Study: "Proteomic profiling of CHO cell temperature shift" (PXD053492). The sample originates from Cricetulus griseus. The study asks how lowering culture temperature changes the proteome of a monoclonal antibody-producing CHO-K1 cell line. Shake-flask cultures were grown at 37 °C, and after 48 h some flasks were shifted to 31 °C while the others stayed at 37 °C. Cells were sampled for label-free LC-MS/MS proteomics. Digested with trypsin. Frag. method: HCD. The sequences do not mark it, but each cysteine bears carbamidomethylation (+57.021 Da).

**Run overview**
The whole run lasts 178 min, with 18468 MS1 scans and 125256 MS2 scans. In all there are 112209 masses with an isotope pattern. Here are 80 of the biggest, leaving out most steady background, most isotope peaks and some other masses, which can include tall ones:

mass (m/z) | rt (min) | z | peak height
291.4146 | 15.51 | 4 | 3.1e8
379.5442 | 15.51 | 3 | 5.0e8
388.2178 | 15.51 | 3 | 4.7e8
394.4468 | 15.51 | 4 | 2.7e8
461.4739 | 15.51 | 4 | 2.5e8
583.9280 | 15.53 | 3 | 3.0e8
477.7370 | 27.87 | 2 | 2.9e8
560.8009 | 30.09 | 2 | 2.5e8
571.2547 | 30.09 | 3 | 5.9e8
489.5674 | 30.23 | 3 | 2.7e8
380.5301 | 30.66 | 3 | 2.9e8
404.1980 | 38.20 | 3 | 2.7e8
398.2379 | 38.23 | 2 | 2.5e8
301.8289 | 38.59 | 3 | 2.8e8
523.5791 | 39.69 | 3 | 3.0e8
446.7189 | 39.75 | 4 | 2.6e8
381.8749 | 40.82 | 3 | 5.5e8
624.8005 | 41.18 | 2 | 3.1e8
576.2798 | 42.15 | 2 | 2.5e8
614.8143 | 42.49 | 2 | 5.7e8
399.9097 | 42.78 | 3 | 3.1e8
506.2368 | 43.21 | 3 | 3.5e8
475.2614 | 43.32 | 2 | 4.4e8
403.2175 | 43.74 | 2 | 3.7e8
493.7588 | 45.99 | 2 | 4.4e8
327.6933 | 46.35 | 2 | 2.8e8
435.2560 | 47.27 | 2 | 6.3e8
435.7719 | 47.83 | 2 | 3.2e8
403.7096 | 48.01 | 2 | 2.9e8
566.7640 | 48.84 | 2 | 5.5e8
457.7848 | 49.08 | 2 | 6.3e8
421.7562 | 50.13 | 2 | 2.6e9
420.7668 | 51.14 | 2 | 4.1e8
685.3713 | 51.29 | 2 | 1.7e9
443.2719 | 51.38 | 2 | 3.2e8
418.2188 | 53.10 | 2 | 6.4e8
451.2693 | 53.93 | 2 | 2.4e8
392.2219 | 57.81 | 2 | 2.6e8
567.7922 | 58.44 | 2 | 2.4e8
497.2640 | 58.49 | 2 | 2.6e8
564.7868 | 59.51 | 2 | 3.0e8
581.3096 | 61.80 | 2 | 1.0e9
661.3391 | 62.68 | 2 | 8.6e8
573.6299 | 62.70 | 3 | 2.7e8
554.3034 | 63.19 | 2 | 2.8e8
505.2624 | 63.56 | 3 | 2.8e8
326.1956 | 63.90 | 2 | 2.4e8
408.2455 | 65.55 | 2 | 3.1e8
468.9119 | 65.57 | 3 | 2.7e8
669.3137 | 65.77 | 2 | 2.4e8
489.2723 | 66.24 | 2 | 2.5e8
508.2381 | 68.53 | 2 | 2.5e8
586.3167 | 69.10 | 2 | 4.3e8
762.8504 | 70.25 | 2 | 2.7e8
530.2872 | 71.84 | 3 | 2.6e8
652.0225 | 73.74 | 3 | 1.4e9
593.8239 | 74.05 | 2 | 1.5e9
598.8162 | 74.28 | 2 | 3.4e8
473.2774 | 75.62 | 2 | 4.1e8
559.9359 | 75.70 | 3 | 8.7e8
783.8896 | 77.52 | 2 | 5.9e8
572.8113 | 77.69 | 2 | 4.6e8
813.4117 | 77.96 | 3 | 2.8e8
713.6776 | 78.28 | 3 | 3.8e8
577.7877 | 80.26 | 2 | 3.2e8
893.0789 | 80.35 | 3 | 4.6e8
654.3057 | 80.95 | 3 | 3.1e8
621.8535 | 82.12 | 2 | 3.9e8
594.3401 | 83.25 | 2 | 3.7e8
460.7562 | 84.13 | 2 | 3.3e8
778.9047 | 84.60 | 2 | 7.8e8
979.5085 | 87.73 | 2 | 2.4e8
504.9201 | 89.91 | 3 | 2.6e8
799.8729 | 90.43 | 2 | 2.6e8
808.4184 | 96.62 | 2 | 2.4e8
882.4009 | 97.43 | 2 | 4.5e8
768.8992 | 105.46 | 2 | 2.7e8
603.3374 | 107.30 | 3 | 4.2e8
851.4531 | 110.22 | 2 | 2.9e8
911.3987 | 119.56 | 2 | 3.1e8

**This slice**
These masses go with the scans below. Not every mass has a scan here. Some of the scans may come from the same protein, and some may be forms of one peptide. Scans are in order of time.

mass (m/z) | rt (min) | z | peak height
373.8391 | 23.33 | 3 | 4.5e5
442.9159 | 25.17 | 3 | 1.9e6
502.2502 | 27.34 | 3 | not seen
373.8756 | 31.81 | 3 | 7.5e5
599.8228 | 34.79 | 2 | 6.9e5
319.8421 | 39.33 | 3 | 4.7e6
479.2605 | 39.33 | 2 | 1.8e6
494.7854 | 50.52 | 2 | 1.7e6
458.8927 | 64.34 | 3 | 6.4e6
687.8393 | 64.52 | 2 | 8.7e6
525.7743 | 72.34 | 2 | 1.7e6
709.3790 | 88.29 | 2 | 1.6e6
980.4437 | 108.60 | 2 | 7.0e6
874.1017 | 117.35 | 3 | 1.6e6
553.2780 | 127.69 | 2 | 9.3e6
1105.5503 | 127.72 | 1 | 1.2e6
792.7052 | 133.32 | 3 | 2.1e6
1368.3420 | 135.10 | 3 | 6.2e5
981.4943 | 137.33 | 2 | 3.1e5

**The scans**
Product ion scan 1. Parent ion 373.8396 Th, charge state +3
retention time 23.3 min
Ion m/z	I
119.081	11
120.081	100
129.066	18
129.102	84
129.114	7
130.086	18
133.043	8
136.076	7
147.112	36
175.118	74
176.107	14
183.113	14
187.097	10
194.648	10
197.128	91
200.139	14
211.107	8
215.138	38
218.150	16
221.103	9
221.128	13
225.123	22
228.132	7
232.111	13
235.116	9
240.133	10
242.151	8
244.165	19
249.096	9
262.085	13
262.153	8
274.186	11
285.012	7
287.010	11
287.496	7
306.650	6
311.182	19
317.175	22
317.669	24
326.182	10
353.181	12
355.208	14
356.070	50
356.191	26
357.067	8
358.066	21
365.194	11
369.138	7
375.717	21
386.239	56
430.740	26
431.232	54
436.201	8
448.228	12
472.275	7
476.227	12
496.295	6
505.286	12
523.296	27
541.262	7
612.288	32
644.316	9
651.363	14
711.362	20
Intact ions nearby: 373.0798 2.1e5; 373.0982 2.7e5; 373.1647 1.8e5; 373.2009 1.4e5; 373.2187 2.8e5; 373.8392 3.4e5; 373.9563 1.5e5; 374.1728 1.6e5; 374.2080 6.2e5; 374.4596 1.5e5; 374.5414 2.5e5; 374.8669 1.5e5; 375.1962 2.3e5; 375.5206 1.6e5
Proposed peptide: FTCVACHPK (0.99)
Protein: WD repeat-containing protein 75 (H671_2g7111, A0A061ID83)
Labelled peaks: F immonium (120.081), y1-H2O (129.102), y1 (147.112), y5 (612.288), y6 (711.362), y2 (244.165), y1-NH3 (130.086), a2 (221.128), y7++ (436.201), C(cam) immonium (133.043), y4 (541.262), y5++ (306.650)

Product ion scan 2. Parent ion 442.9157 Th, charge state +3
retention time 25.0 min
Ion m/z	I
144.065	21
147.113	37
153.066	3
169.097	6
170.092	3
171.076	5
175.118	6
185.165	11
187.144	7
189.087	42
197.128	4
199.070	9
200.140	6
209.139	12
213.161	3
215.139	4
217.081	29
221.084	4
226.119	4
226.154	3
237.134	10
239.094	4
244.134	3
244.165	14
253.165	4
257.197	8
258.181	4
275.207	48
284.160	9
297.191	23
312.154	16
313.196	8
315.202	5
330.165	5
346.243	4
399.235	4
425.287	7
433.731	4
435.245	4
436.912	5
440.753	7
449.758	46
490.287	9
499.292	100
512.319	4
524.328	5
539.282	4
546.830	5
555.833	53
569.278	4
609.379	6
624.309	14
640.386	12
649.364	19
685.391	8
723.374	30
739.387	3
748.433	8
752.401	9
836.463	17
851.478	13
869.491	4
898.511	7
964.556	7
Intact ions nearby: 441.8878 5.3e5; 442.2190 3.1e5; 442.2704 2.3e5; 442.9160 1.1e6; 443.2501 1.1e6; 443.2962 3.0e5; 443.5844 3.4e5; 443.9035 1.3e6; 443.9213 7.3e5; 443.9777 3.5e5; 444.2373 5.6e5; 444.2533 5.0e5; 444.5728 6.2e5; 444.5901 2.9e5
Proposed peptide: DTIVGRPPTDKK (0.99)
Protein: Atlastin GTPase 3 (Atl3, A0A8C2QK54)
Labelled peaks: y9++ (499.292), y10++ (555.833), y2 (275.207), y8++ (449.758), a2 (189.087), y1 (147.113), b2 (217.081), b8 (836.463), b3-H2O (312.154), internal IV-CO (185.165), y9-H2O++ (490.287), b2-H2O (199.070), internal VGR (313.196), y2-H2O (257.197), y6 (685.391), y8 (898.511), internal TI-CO (187.144), y8-H2O++ (440.753), parent-H2O+++ (436.912), y10-H2O++ (546.830), b3 (330.165), internal PPTDK (539.282), internal TI (215.139), internal TI-H2O (197.128), y2-NH3 (258.181), internal IV (213.161)
Probably mixed in: HVFGQAVK (2+, m/z 443.25): b2 (237.134), b5 (569.278), y6 (649.364), b7 (739.387), y7 (748.433)

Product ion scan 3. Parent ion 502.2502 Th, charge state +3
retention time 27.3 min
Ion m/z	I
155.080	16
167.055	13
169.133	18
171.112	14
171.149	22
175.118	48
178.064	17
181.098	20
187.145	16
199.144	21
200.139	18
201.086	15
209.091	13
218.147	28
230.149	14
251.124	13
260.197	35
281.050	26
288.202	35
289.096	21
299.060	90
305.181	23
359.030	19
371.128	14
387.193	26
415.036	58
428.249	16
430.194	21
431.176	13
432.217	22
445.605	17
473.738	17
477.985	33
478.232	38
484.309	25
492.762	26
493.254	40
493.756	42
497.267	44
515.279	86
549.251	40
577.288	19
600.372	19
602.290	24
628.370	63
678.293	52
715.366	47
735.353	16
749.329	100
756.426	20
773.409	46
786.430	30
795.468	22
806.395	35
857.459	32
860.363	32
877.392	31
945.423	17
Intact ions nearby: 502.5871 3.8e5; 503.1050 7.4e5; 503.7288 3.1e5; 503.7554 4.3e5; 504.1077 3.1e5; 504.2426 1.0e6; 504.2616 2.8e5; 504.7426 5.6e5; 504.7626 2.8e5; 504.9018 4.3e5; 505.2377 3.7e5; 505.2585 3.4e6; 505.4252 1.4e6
Proposed peptide: KAVESIQAEDESAK (0.99)
Protein: E3 ubiquitin-protein transferase MAEA (Maea, A0A8C2LAA9)
Labelled peaks: y7 (749.329), b5 (515.279), b6 (628.370), y6 (678.293), b5-H2O (497.267), y5 (549.251), y8-NH3 (860.363), y8 (877.392), y2 (218.147), y3 (305.181), y8-H2O++ (430.194), b7 (756.426), a6 (600.372), b2 (200.139), b4 (428.249)

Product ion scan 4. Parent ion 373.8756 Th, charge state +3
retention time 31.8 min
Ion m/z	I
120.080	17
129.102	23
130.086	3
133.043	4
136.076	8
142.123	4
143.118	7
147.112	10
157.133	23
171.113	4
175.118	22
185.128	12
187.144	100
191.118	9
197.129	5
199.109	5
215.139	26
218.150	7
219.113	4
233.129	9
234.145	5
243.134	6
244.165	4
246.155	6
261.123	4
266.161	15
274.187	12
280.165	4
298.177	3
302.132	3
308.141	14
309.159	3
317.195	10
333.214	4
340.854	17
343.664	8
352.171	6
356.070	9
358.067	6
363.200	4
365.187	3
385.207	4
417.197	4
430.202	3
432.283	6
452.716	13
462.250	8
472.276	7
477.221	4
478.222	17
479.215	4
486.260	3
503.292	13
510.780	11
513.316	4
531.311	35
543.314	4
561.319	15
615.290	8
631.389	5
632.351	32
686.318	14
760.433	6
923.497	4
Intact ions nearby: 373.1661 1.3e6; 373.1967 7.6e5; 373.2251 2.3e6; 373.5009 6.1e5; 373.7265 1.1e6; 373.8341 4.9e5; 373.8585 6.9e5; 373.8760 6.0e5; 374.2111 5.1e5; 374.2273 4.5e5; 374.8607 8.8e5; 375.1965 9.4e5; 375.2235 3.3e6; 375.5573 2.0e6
Proposed peptide: VPYETLNKR (0.90)
Protein: E3 ubiquitin-protein transferase MAEA (Maea, A0A8C2LAA9)
Labelled peaks: y1 (175.118), y8+++ (340.854), y8++ (510.780), Y immonium (136.076), y7++ (462.250), y6 (760.433), b2 (197.129), y5 (631.389), y7 (923.497), y4-NH3 (513.316)

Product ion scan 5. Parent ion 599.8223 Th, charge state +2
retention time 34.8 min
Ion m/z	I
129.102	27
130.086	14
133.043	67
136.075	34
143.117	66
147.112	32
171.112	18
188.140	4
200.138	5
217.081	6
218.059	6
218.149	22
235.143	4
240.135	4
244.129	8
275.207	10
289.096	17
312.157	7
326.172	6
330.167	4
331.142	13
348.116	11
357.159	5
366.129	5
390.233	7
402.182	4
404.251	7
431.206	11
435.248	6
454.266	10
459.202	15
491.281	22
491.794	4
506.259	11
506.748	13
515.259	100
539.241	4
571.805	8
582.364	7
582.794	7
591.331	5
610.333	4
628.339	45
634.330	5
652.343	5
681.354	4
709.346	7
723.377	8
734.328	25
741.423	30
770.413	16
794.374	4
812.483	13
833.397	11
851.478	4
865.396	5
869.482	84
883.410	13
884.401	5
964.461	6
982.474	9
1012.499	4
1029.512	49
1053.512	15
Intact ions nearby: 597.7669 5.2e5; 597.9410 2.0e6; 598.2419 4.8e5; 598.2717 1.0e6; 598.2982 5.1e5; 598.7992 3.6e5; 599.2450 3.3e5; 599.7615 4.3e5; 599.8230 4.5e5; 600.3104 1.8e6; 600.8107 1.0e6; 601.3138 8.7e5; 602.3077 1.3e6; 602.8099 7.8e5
Relative to scan 2, this peptide measures about 128.10 Da lighter. Recurring here: that scan's b2, b3 and y1. Moved by the same mass, divided by the ion's charge: that scan's y8 to 770.413 (y7 here), y9++ to 435.248 (y8++ here).
Proposed peptide: DTIVGRPPTDK (0.90)
Protein: Atlastin GTPase 3 (Atl3, A0A8C2QK54)
Labelled peaks: y8 (869.482), y1 (147.112), y1-H2O (129.102), y7 (770.413), y1-NH3 (130.086), y2-H2O (244.129), b3-H2O (312.157), b2 (217.081), y8++ (435.248), b3 (330.167), y8-H2O (851.478)

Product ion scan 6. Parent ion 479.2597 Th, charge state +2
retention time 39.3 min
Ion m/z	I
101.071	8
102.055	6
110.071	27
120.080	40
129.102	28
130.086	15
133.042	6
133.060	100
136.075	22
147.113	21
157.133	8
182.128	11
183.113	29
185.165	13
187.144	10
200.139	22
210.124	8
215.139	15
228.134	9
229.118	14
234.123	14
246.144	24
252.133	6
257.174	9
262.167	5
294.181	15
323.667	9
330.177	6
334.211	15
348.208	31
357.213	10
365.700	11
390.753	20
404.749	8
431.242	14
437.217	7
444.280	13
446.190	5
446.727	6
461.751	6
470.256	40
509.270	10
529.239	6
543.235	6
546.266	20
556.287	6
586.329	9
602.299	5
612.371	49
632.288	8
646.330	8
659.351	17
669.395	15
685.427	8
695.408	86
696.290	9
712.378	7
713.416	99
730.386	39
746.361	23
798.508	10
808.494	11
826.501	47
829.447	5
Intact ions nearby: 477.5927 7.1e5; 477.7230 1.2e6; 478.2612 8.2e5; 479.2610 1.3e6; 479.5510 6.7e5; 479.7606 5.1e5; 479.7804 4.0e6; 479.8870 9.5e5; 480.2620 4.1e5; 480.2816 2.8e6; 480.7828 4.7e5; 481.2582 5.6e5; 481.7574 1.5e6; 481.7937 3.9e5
Proposed peptide: QVALDHFK (0.99)
Protein: Atlastin GTPase 3 (Atl3, A0A8C2QK54)
Labelled peaks: F immonium (120.080), parent-H2O++ (470.256), y6 (730.386), y1-H2O (129.102), H immonium (110.071), a2 (200.139), y1 (147.113), y4 (546.266), y5 (659.351), y2 (294.181), y1-NH3 (130.086), y3 (431.242), y6++ (365.700), b5-H2O (509.270), b2 (228.134), b6-H2O++ (323.667), a1 (101.071), b2-H2O (210.124), b6-H2O (646.330), internal ALDH (437.217), y6-H2O (712.378), y4-NH3 (529.239), y5++ (330.177), y7 (829.447)

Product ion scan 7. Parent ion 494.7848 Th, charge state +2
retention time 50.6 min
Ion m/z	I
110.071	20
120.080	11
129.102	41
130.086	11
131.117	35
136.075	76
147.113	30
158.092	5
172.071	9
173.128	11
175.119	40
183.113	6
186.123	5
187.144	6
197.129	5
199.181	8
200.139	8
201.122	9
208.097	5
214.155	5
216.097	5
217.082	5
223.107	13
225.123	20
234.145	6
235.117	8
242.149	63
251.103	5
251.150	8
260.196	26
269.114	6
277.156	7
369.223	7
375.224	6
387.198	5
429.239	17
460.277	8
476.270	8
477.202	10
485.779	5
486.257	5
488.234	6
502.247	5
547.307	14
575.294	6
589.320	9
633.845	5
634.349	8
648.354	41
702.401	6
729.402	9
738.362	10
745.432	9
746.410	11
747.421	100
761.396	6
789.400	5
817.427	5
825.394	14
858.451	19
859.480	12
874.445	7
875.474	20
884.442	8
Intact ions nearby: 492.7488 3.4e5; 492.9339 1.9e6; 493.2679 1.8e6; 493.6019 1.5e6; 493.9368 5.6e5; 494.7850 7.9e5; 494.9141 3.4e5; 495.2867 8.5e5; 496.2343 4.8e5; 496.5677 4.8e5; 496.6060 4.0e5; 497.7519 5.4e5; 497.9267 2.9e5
Proposed peptide: IQVTATDLK (0.99)
Protein: Early endosome antigen 1 (LOC100758601, A0A8C2LK40)
Labelled peaks: y7 (747.421), b2 (242.149), y6 (648.354), y1-H2O (129.102), y1 (147.113), y2 (260.196), y8 (875.474), b2-NH3 (225.123), y8-NH3 (858.451), y8-H2O++ (429.239), y5 (547.307), internal VT-CO (173.128), y1-NH3 (130.086), internal VT (201.122), y4 (476.270), internal VT-H2O (183.113), y3 (375.224), parent-H2O++ (485.779), internal TD (217.082), a2 (214.155)

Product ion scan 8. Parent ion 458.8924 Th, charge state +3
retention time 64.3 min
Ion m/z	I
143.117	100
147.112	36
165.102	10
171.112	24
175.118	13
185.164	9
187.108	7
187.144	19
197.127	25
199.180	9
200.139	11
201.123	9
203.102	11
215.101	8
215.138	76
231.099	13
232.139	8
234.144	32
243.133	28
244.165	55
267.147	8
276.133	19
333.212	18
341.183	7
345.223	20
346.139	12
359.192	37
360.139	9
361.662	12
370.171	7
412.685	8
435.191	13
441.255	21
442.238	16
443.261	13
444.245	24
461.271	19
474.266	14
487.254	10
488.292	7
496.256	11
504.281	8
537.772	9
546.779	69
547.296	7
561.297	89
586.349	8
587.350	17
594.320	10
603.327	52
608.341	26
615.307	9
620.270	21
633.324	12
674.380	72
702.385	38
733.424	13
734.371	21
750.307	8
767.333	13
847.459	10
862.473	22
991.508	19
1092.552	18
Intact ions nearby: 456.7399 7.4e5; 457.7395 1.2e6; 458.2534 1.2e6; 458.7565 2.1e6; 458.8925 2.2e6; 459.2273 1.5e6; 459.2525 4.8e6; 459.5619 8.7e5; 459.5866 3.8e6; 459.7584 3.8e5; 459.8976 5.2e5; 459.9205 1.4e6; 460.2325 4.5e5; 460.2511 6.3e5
Proposed peptide: FKDDNFFQVSK (0.99)
Protein: Riboflavin kinase (Rfk, A0A8C2LZT1)
Labelled peaks: y1 (147.112), y2 (234.144), y5 (608.341), y4-NH3 (444.245), b5 (620.270), y4 (461.271), y3 (333.212), y4-H2O (443.261), b6 (767.333), b6-NH3 (750.307)
Probably mixed in: AVITEEFKVPDK (3+, m/z 459.25): b2 (171.112), y3 (359.192), y6 (733.424), y8 (991.508), y9 (1092.552)

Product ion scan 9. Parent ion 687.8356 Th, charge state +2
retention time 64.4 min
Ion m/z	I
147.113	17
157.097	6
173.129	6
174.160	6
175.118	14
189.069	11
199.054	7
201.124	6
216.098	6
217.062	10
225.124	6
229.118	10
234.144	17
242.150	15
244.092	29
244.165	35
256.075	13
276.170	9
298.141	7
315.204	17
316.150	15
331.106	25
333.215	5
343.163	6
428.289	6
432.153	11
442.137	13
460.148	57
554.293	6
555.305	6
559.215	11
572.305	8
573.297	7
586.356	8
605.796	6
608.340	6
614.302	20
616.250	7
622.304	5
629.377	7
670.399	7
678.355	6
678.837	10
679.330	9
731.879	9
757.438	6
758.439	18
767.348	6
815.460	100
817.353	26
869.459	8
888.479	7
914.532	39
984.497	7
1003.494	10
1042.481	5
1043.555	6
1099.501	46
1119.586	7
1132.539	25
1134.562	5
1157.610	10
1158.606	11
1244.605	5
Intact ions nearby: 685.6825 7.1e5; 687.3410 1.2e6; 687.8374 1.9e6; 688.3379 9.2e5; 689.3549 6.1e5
The same neutral mass as scan 8, at another charge and at about the same time. Shared peaks include that scan's b6, y1, y2, y3 and y5.
Proposed peptide: FKDDNFFQVSK (0.99)
Protein: Riboflavin kinase (Rfk, A0A8C2LZT1)
Labelled peaks: y9 (1099.501), y10++ (614.302), y3-H2O (315.204), y2 (234.144), y1 (147.113), parent-H2O++ (678.837), b2 (276.170), parent-NH3++ (679.330), y7 (869.459), y8 (984.497), y5 (608.340), y10-NH3++ (605.796), b6 (767.348), b8 (1042.481), y3 (333.215)

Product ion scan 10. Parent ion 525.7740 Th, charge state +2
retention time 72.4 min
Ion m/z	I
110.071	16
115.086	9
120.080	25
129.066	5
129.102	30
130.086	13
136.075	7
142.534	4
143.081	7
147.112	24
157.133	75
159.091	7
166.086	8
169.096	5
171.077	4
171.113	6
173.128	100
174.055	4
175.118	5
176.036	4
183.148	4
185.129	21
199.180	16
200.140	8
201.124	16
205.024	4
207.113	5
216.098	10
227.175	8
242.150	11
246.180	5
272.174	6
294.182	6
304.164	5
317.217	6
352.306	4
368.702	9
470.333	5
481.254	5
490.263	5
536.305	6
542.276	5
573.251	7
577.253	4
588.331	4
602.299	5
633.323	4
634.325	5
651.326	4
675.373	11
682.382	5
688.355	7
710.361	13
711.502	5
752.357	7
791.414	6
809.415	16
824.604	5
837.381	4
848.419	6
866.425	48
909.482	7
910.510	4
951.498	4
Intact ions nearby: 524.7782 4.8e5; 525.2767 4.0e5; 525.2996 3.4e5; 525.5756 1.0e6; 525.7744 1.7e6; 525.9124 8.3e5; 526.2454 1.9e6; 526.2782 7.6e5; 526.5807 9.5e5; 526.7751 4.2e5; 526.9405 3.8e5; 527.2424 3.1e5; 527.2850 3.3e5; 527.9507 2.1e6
Proposed peptide: ALGSADELFK (0.99)
Protein: Early endosome antigen 1 (LOC100758601, A0A8C2LK40)
Labelled peaks: a2 (157.133), y8 (866.425), y1-H2O (129.102), F immonium (120.080), y1 (147.112), b2 (185.129), y7 (809.415), y1-NH3 (130.086), b3 (242.150), internal GSA (216.098), y8-H2O (848.419), y4 (536.305), y2 (294.182), y9-H2O++ (481.254), y9++ (490.263), y5 (651.326), y5-H2O (633.323)

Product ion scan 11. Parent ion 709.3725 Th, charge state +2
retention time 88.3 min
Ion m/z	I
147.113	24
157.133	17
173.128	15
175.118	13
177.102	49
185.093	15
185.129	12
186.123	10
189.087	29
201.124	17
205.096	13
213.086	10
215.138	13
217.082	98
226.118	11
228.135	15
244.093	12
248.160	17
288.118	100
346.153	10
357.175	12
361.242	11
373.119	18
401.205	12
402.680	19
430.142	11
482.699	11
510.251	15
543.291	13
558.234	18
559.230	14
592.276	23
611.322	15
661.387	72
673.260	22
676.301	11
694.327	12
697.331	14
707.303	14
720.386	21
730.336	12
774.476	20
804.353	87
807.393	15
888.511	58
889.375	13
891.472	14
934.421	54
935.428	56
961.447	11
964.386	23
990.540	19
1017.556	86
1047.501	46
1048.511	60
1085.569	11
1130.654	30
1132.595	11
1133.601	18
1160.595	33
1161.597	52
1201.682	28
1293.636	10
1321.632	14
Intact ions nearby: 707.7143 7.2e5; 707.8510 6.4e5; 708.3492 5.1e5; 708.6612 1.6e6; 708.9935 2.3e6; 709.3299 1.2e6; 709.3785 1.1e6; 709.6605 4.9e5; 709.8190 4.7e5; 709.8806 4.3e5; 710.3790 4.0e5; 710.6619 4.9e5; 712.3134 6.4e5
Proposed peptide: SEALENITQALTK (0.90)
Protein: Early endosome antigen 1 (LOC100758601, A0A8C2LK40)
Labelled peaks: b3 (288.118), b2 (217.082), y9 (1017.556), y6 (661.387), y8 (888.511), y10 (1130.654), a2 (189.087), y11 (1201.682), y1 (147.113), y7 (774.476), y2 (248.160), b4 (401.205), internal LEN (357.175), y3 (361.242)
Probably mixed in: GFLTERDDILCPDCGKDI (3+, m/z 708.66): b2 (205.096), y5 (592.276), y6 (707.303), y7 (804.353), b8 (934.421), y8 (964.386), b10 (1160.595)

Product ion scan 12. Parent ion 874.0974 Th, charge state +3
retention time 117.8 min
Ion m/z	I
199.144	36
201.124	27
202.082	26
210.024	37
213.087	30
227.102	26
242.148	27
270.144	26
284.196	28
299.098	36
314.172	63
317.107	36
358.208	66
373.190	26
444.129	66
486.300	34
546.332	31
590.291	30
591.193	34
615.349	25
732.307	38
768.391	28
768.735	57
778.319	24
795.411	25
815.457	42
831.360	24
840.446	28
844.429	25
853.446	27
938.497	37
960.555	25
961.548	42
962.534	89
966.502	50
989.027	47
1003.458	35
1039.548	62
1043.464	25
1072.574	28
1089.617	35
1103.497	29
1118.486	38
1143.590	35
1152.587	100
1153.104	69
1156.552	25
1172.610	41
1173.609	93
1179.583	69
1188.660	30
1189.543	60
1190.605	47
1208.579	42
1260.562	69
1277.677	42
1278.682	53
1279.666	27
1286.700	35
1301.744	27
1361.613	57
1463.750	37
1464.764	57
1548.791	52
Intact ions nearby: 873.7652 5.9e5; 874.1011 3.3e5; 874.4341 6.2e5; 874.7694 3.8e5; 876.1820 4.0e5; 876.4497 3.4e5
Proposed peptide: GGSDPETTGIQ(+0.98)IWSEVFTVEKPGGK (0.85)
Protein: Atlastin GTPase 3 (Atl3, A0A8C2QK54)
Labelled peaks: y21++ (1152.587), y11-NH3 (1173.609), y9 (962.534), y4 (358.208), y19++ (1039.548), y13 isotope (1464.764), y12 isotope (1278.682), y18++ (989.027), y8 (815.457), y12 (1277.677), y11-H2O (1172.610), y13 (1463.750), y17++ (938.497), b4-H2O (299.098), b4 (317.107), y21-H2O++ (1143.590), y5 (486.300), y15++ (853.446), b3 (202.082), y15-H2O++ (844.429), y6 (615.349)

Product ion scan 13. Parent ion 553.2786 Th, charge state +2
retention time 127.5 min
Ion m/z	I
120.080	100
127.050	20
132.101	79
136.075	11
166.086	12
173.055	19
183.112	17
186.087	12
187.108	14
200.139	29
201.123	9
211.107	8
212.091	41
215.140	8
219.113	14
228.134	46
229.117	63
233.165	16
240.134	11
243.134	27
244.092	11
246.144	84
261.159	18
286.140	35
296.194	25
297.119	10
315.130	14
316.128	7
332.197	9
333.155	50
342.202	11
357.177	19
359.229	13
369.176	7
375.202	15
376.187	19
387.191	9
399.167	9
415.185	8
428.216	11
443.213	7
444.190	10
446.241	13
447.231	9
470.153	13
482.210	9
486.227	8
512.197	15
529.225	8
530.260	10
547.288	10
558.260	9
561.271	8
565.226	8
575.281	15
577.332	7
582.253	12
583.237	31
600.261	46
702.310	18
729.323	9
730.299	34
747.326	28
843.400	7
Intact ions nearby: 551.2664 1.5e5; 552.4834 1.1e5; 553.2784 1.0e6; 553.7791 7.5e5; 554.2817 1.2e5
Proposed peptide: GDLENAFLNL (0.99)
Protein: Annexin (Anxa2, A0A8C2QG32)
Labelled peaks: F immonium (120.080), y2 (246.144), y1 (132.101), y2-NH3 (229.117), internal NAF (333.155), b6 (600.261), y2-H2O (228.134), b3 (286.140), b7-NH3 (730.299), b6-NH3 (583.237), b7 (747.326), internal LE (243.134), b2 (173.055), internal LEN (357.177), internal FL (261.159), internal FL-CO (233.165), internal FLN (375.202), b5-NH3 (512.197), internal AF (219.113), internal ENA (315.130), y3 (359.229), internal NAFL (446.241), internal NA (186.087), b6-H2O (582.253), internal LENA (428.216), internal EN (244.092), y3-NH3 (342.202), internal ENA-H2O (297.119), internal AFL (332.197), b7-H2O (729.323), b5 (529.225), internal LE-CO (215.140), b4 (415.185), y5 (577.332)

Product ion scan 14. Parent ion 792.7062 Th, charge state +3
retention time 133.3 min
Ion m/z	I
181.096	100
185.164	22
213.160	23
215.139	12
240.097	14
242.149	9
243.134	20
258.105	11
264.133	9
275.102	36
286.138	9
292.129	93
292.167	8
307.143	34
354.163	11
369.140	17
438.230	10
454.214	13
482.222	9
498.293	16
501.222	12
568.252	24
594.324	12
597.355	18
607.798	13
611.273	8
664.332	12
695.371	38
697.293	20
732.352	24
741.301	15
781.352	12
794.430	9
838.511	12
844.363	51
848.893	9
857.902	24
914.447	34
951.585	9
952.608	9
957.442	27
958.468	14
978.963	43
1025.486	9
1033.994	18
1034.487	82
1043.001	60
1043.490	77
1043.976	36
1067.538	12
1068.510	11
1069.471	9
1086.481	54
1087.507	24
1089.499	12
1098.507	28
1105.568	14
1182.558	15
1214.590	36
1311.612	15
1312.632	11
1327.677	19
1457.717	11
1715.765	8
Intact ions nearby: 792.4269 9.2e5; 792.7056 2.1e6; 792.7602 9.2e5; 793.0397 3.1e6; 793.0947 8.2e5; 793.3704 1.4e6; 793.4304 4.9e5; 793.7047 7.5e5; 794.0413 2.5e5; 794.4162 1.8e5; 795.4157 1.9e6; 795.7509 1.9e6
Proposed peptide: YQQELEEEIKELFENFCK (0.99)
Protein: Atlastin GTPase 3 (Atl3, A0A8C2QK54)
Labelled peaks: b2 (292.129), y16-NH3++ (1034.487), y16++ (1043.001), y8 (1086.481), y6 (844.363), y15++ (978.963), y9 (1214.590), b2-NH3 (275.102), y2 (307.143), y14++ (914.447), y17-NH3++ (1098.507), y7 (957.442), y13++ (857.902), y4 (568.252), internal EL (243.134), y5 (697.293), y10 (1327.677), y16-H2O++ (1033.994), y9++ (607.798), y3 (454.214), y10++ (664.332), internal EL-CO (215.139), internal ELEE (501.222), y8-NH3 (1069.471), a2 (264.133), y13-H2O++ (848.893)
Probably mixed in: VIEGVVLQLLEDGDTVTGVQYK (3+, m/z 792.43): b2 (213.160), y3 (438.230), b5 (498.293), y5 (594.324), b6 (597.355), y6 (695.371), b9 (951.585), y10 (1067.538), y11 (1182.558), y12 (1311.612)

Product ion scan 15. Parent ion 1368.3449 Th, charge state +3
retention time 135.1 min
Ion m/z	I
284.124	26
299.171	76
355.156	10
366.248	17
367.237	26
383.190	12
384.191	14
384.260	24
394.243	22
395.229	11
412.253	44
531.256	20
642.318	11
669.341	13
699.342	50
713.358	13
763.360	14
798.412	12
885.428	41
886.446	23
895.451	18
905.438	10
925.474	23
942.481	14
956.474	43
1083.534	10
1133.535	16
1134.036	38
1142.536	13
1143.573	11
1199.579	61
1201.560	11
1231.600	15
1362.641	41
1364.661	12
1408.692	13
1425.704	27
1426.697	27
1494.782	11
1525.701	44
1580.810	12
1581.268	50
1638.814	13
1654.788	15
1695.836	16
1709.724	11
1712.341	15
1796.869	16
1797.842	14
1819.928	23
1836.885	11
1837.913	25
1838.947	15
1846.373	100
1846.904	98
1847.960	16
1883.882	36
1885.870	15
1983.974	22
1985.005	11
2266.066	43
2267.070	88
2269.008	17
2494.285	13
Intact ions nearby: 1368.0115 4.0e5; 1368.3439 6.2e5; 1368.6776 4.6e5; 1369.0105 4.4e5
Proposed peptide: QLGIPTANFPEQVVDN(+0.98)LPADVSTGIYYGWASVGSGDVHK (0.55); alternatively QLGIPTANFPEQ(+0.98)VVDNLPADVSTGIYYGWASVGSGDVHK (0.25)
The peaks do not settle the modification site.
Protein: Riboflavin kinase (Rfk, A0A8C2LZT1), if the peptide is right
Labelled peaks, assuming the first: y35++ (1846.373), y22 isotope (2267.070), b3 (299.171), y12 (1199.579), y30++ (1581.268), y7 (699.342), b4 (412.253), y14 (1525.701), y22 (2266.066), y10 (956.474), y13 (1362.641), y9 (885.428), y22++ isotope (1134.036), y18 (1883.882), internal PAD (284.124), b17 (1837.913), a4 (384.260), b9-NH3 (925.474), b17-H2O (1819.928), b4-H2O (394.243), internal PTANF (531.256), y22++ (1133.535), y17 (1796.869), y16 (1695.836), y31++ (1654.788), y34++ (1797.842), y14++ (763.360), y15 (1638.814), y11 (1142.536), internal PADV (383.190), y8 (798.412), b4-NH3 (395.229), y6 (642.318), b14 (1494.782)

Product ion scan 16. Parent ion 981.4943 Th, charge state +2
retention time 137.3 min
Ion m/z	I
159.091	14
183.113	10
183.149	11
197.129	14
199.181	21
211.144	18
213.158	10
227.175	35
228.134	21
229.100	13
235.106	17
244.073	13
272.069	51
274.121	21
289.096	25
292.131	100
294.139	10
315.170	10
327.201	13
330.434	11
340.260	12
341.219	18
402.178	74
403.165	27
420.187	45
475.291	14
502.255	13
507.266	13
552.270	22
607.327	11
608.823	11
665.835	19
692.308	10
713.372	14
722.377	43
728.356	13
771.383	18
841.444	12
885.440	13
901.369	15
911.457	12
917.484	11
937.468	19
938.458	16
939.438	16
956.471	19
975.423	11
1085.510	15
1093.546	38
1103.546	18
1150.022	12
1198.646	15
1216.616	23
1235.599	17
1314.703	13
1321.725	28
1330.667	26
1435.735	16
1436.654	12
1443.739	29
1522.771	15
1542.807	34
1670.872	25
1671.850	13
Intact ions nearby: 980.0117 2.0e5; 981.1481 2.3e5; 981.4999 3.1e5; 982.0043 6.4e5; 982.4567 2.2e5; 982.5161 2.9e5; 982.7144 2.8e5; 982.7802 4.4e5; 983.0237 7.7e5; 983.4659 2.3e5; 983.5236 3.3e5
Proposed peptide: EVKGDLENAFLNLVQCI (0.99)
Protein: Annexin (Anxa2, A0A8C2QG32)
Labelled peaks: y2 (292.131), y3-H2O (402.178), y3 (420.187), b13++ (722.377), b14 (1542.807), b13 (1443.739), y3-NH3 (403.165), b12 (1330.667), b15 (1670.872), internal QC (289.096), b11 (1216.616), b10++ (552.270), internal LN (228.134), y2-H2O (274.121), b12++ (665.835), b9 (956.471), b7 (771.383), b10 (1103.546), internal LNL (341.219), b9-NH3 (939.438), b9-H2O (938.458), b10-H2O (1085.510), b13-H2O++ (713.372), b8 (885.440), internal NLV (327.201), b11++ (608.823), internal LV (213.158)

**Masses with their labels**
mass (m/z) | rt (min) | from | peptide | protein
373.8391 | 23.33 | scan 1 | FTCVACHPK | WD repeat-containing protein 75 (A0A061ID83)
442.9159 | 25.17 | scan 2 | DTIVGRPPTDKK | Atl3
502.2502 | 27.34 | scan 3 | KAVESIQAEDESAK | Maea
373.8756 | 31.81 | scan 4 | VPYETLNKR | Maea
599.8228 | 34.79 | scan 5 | DTIVGRPPTDK | Atl3
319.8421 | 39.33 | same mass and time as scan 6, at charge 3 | QVALDHFK | Atl3
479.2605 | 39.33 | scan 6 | QVALDHFK | Atl3
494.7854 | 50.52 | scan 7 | IQVTATDLK | Early endosome antigen 1 (A0A8C2LK40)
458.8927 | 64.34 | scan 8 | FKDDNFFQVSK | Rfk
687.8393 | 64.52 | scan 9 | FKDDNFFQVSK | Rfk
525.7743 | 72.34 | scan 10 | ALGSADELFK | Early endosome antigen 1 (A0A8C2LK40)
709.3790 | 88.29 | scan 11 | SEALENITQALTK | Early endosome antigen 1 (A0A8C2LK40)
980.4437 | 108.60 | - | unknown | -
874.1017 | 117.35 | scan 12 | GGSDPETTGIQ(+0.98)IWSEVFTVEKPGGK | Atl3
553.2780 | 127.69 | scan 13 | GDLENAFLNL | Anxa2
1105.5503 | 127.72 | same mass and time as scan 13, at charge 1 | GDLENAFLNL | Anxa2
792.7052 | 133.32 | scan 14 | YQQELEEEIKELFENFCK | Atl3
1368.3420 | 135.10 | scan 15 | QLGIPTANFPEQVVDN(+0.98)LPADVSTGIYYGWASVGSGDVHK (uncertain) | Rfk, if the peptide is right
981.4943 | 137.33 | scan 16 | EVKGDLENAFLNLVQCI | Anxa2

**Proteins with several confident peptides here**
- Scans 2, 5, 6, 12 and 14: 5 peptides of Atlastin GTPase 3 (Atl3, A0A8C2QK54). These scans cover residues 109-133, 391-398, 412-429 and 527-538 of its 540 residues.
- Scans 3 and 4: 2 peptides of E3 ubiquitin-protein transferase MAEA (Maea, A0A8C2LAA9). These scans cover residues 24-32 and 84-97 of its 396 residues.
- Scans 7, 10 and 11: 3 peptides of Early endosome antigen 1 (LOC100758601, A0A8C2LK40). These scans cover residues 49-58, 792-804 and 834-842 of its 1411 residues.
- Scans 13 and 16: 2 peptides of Annexin (Anxa2, A0A8C2QG32). These scans cover residues 247-263 of its 339 residues.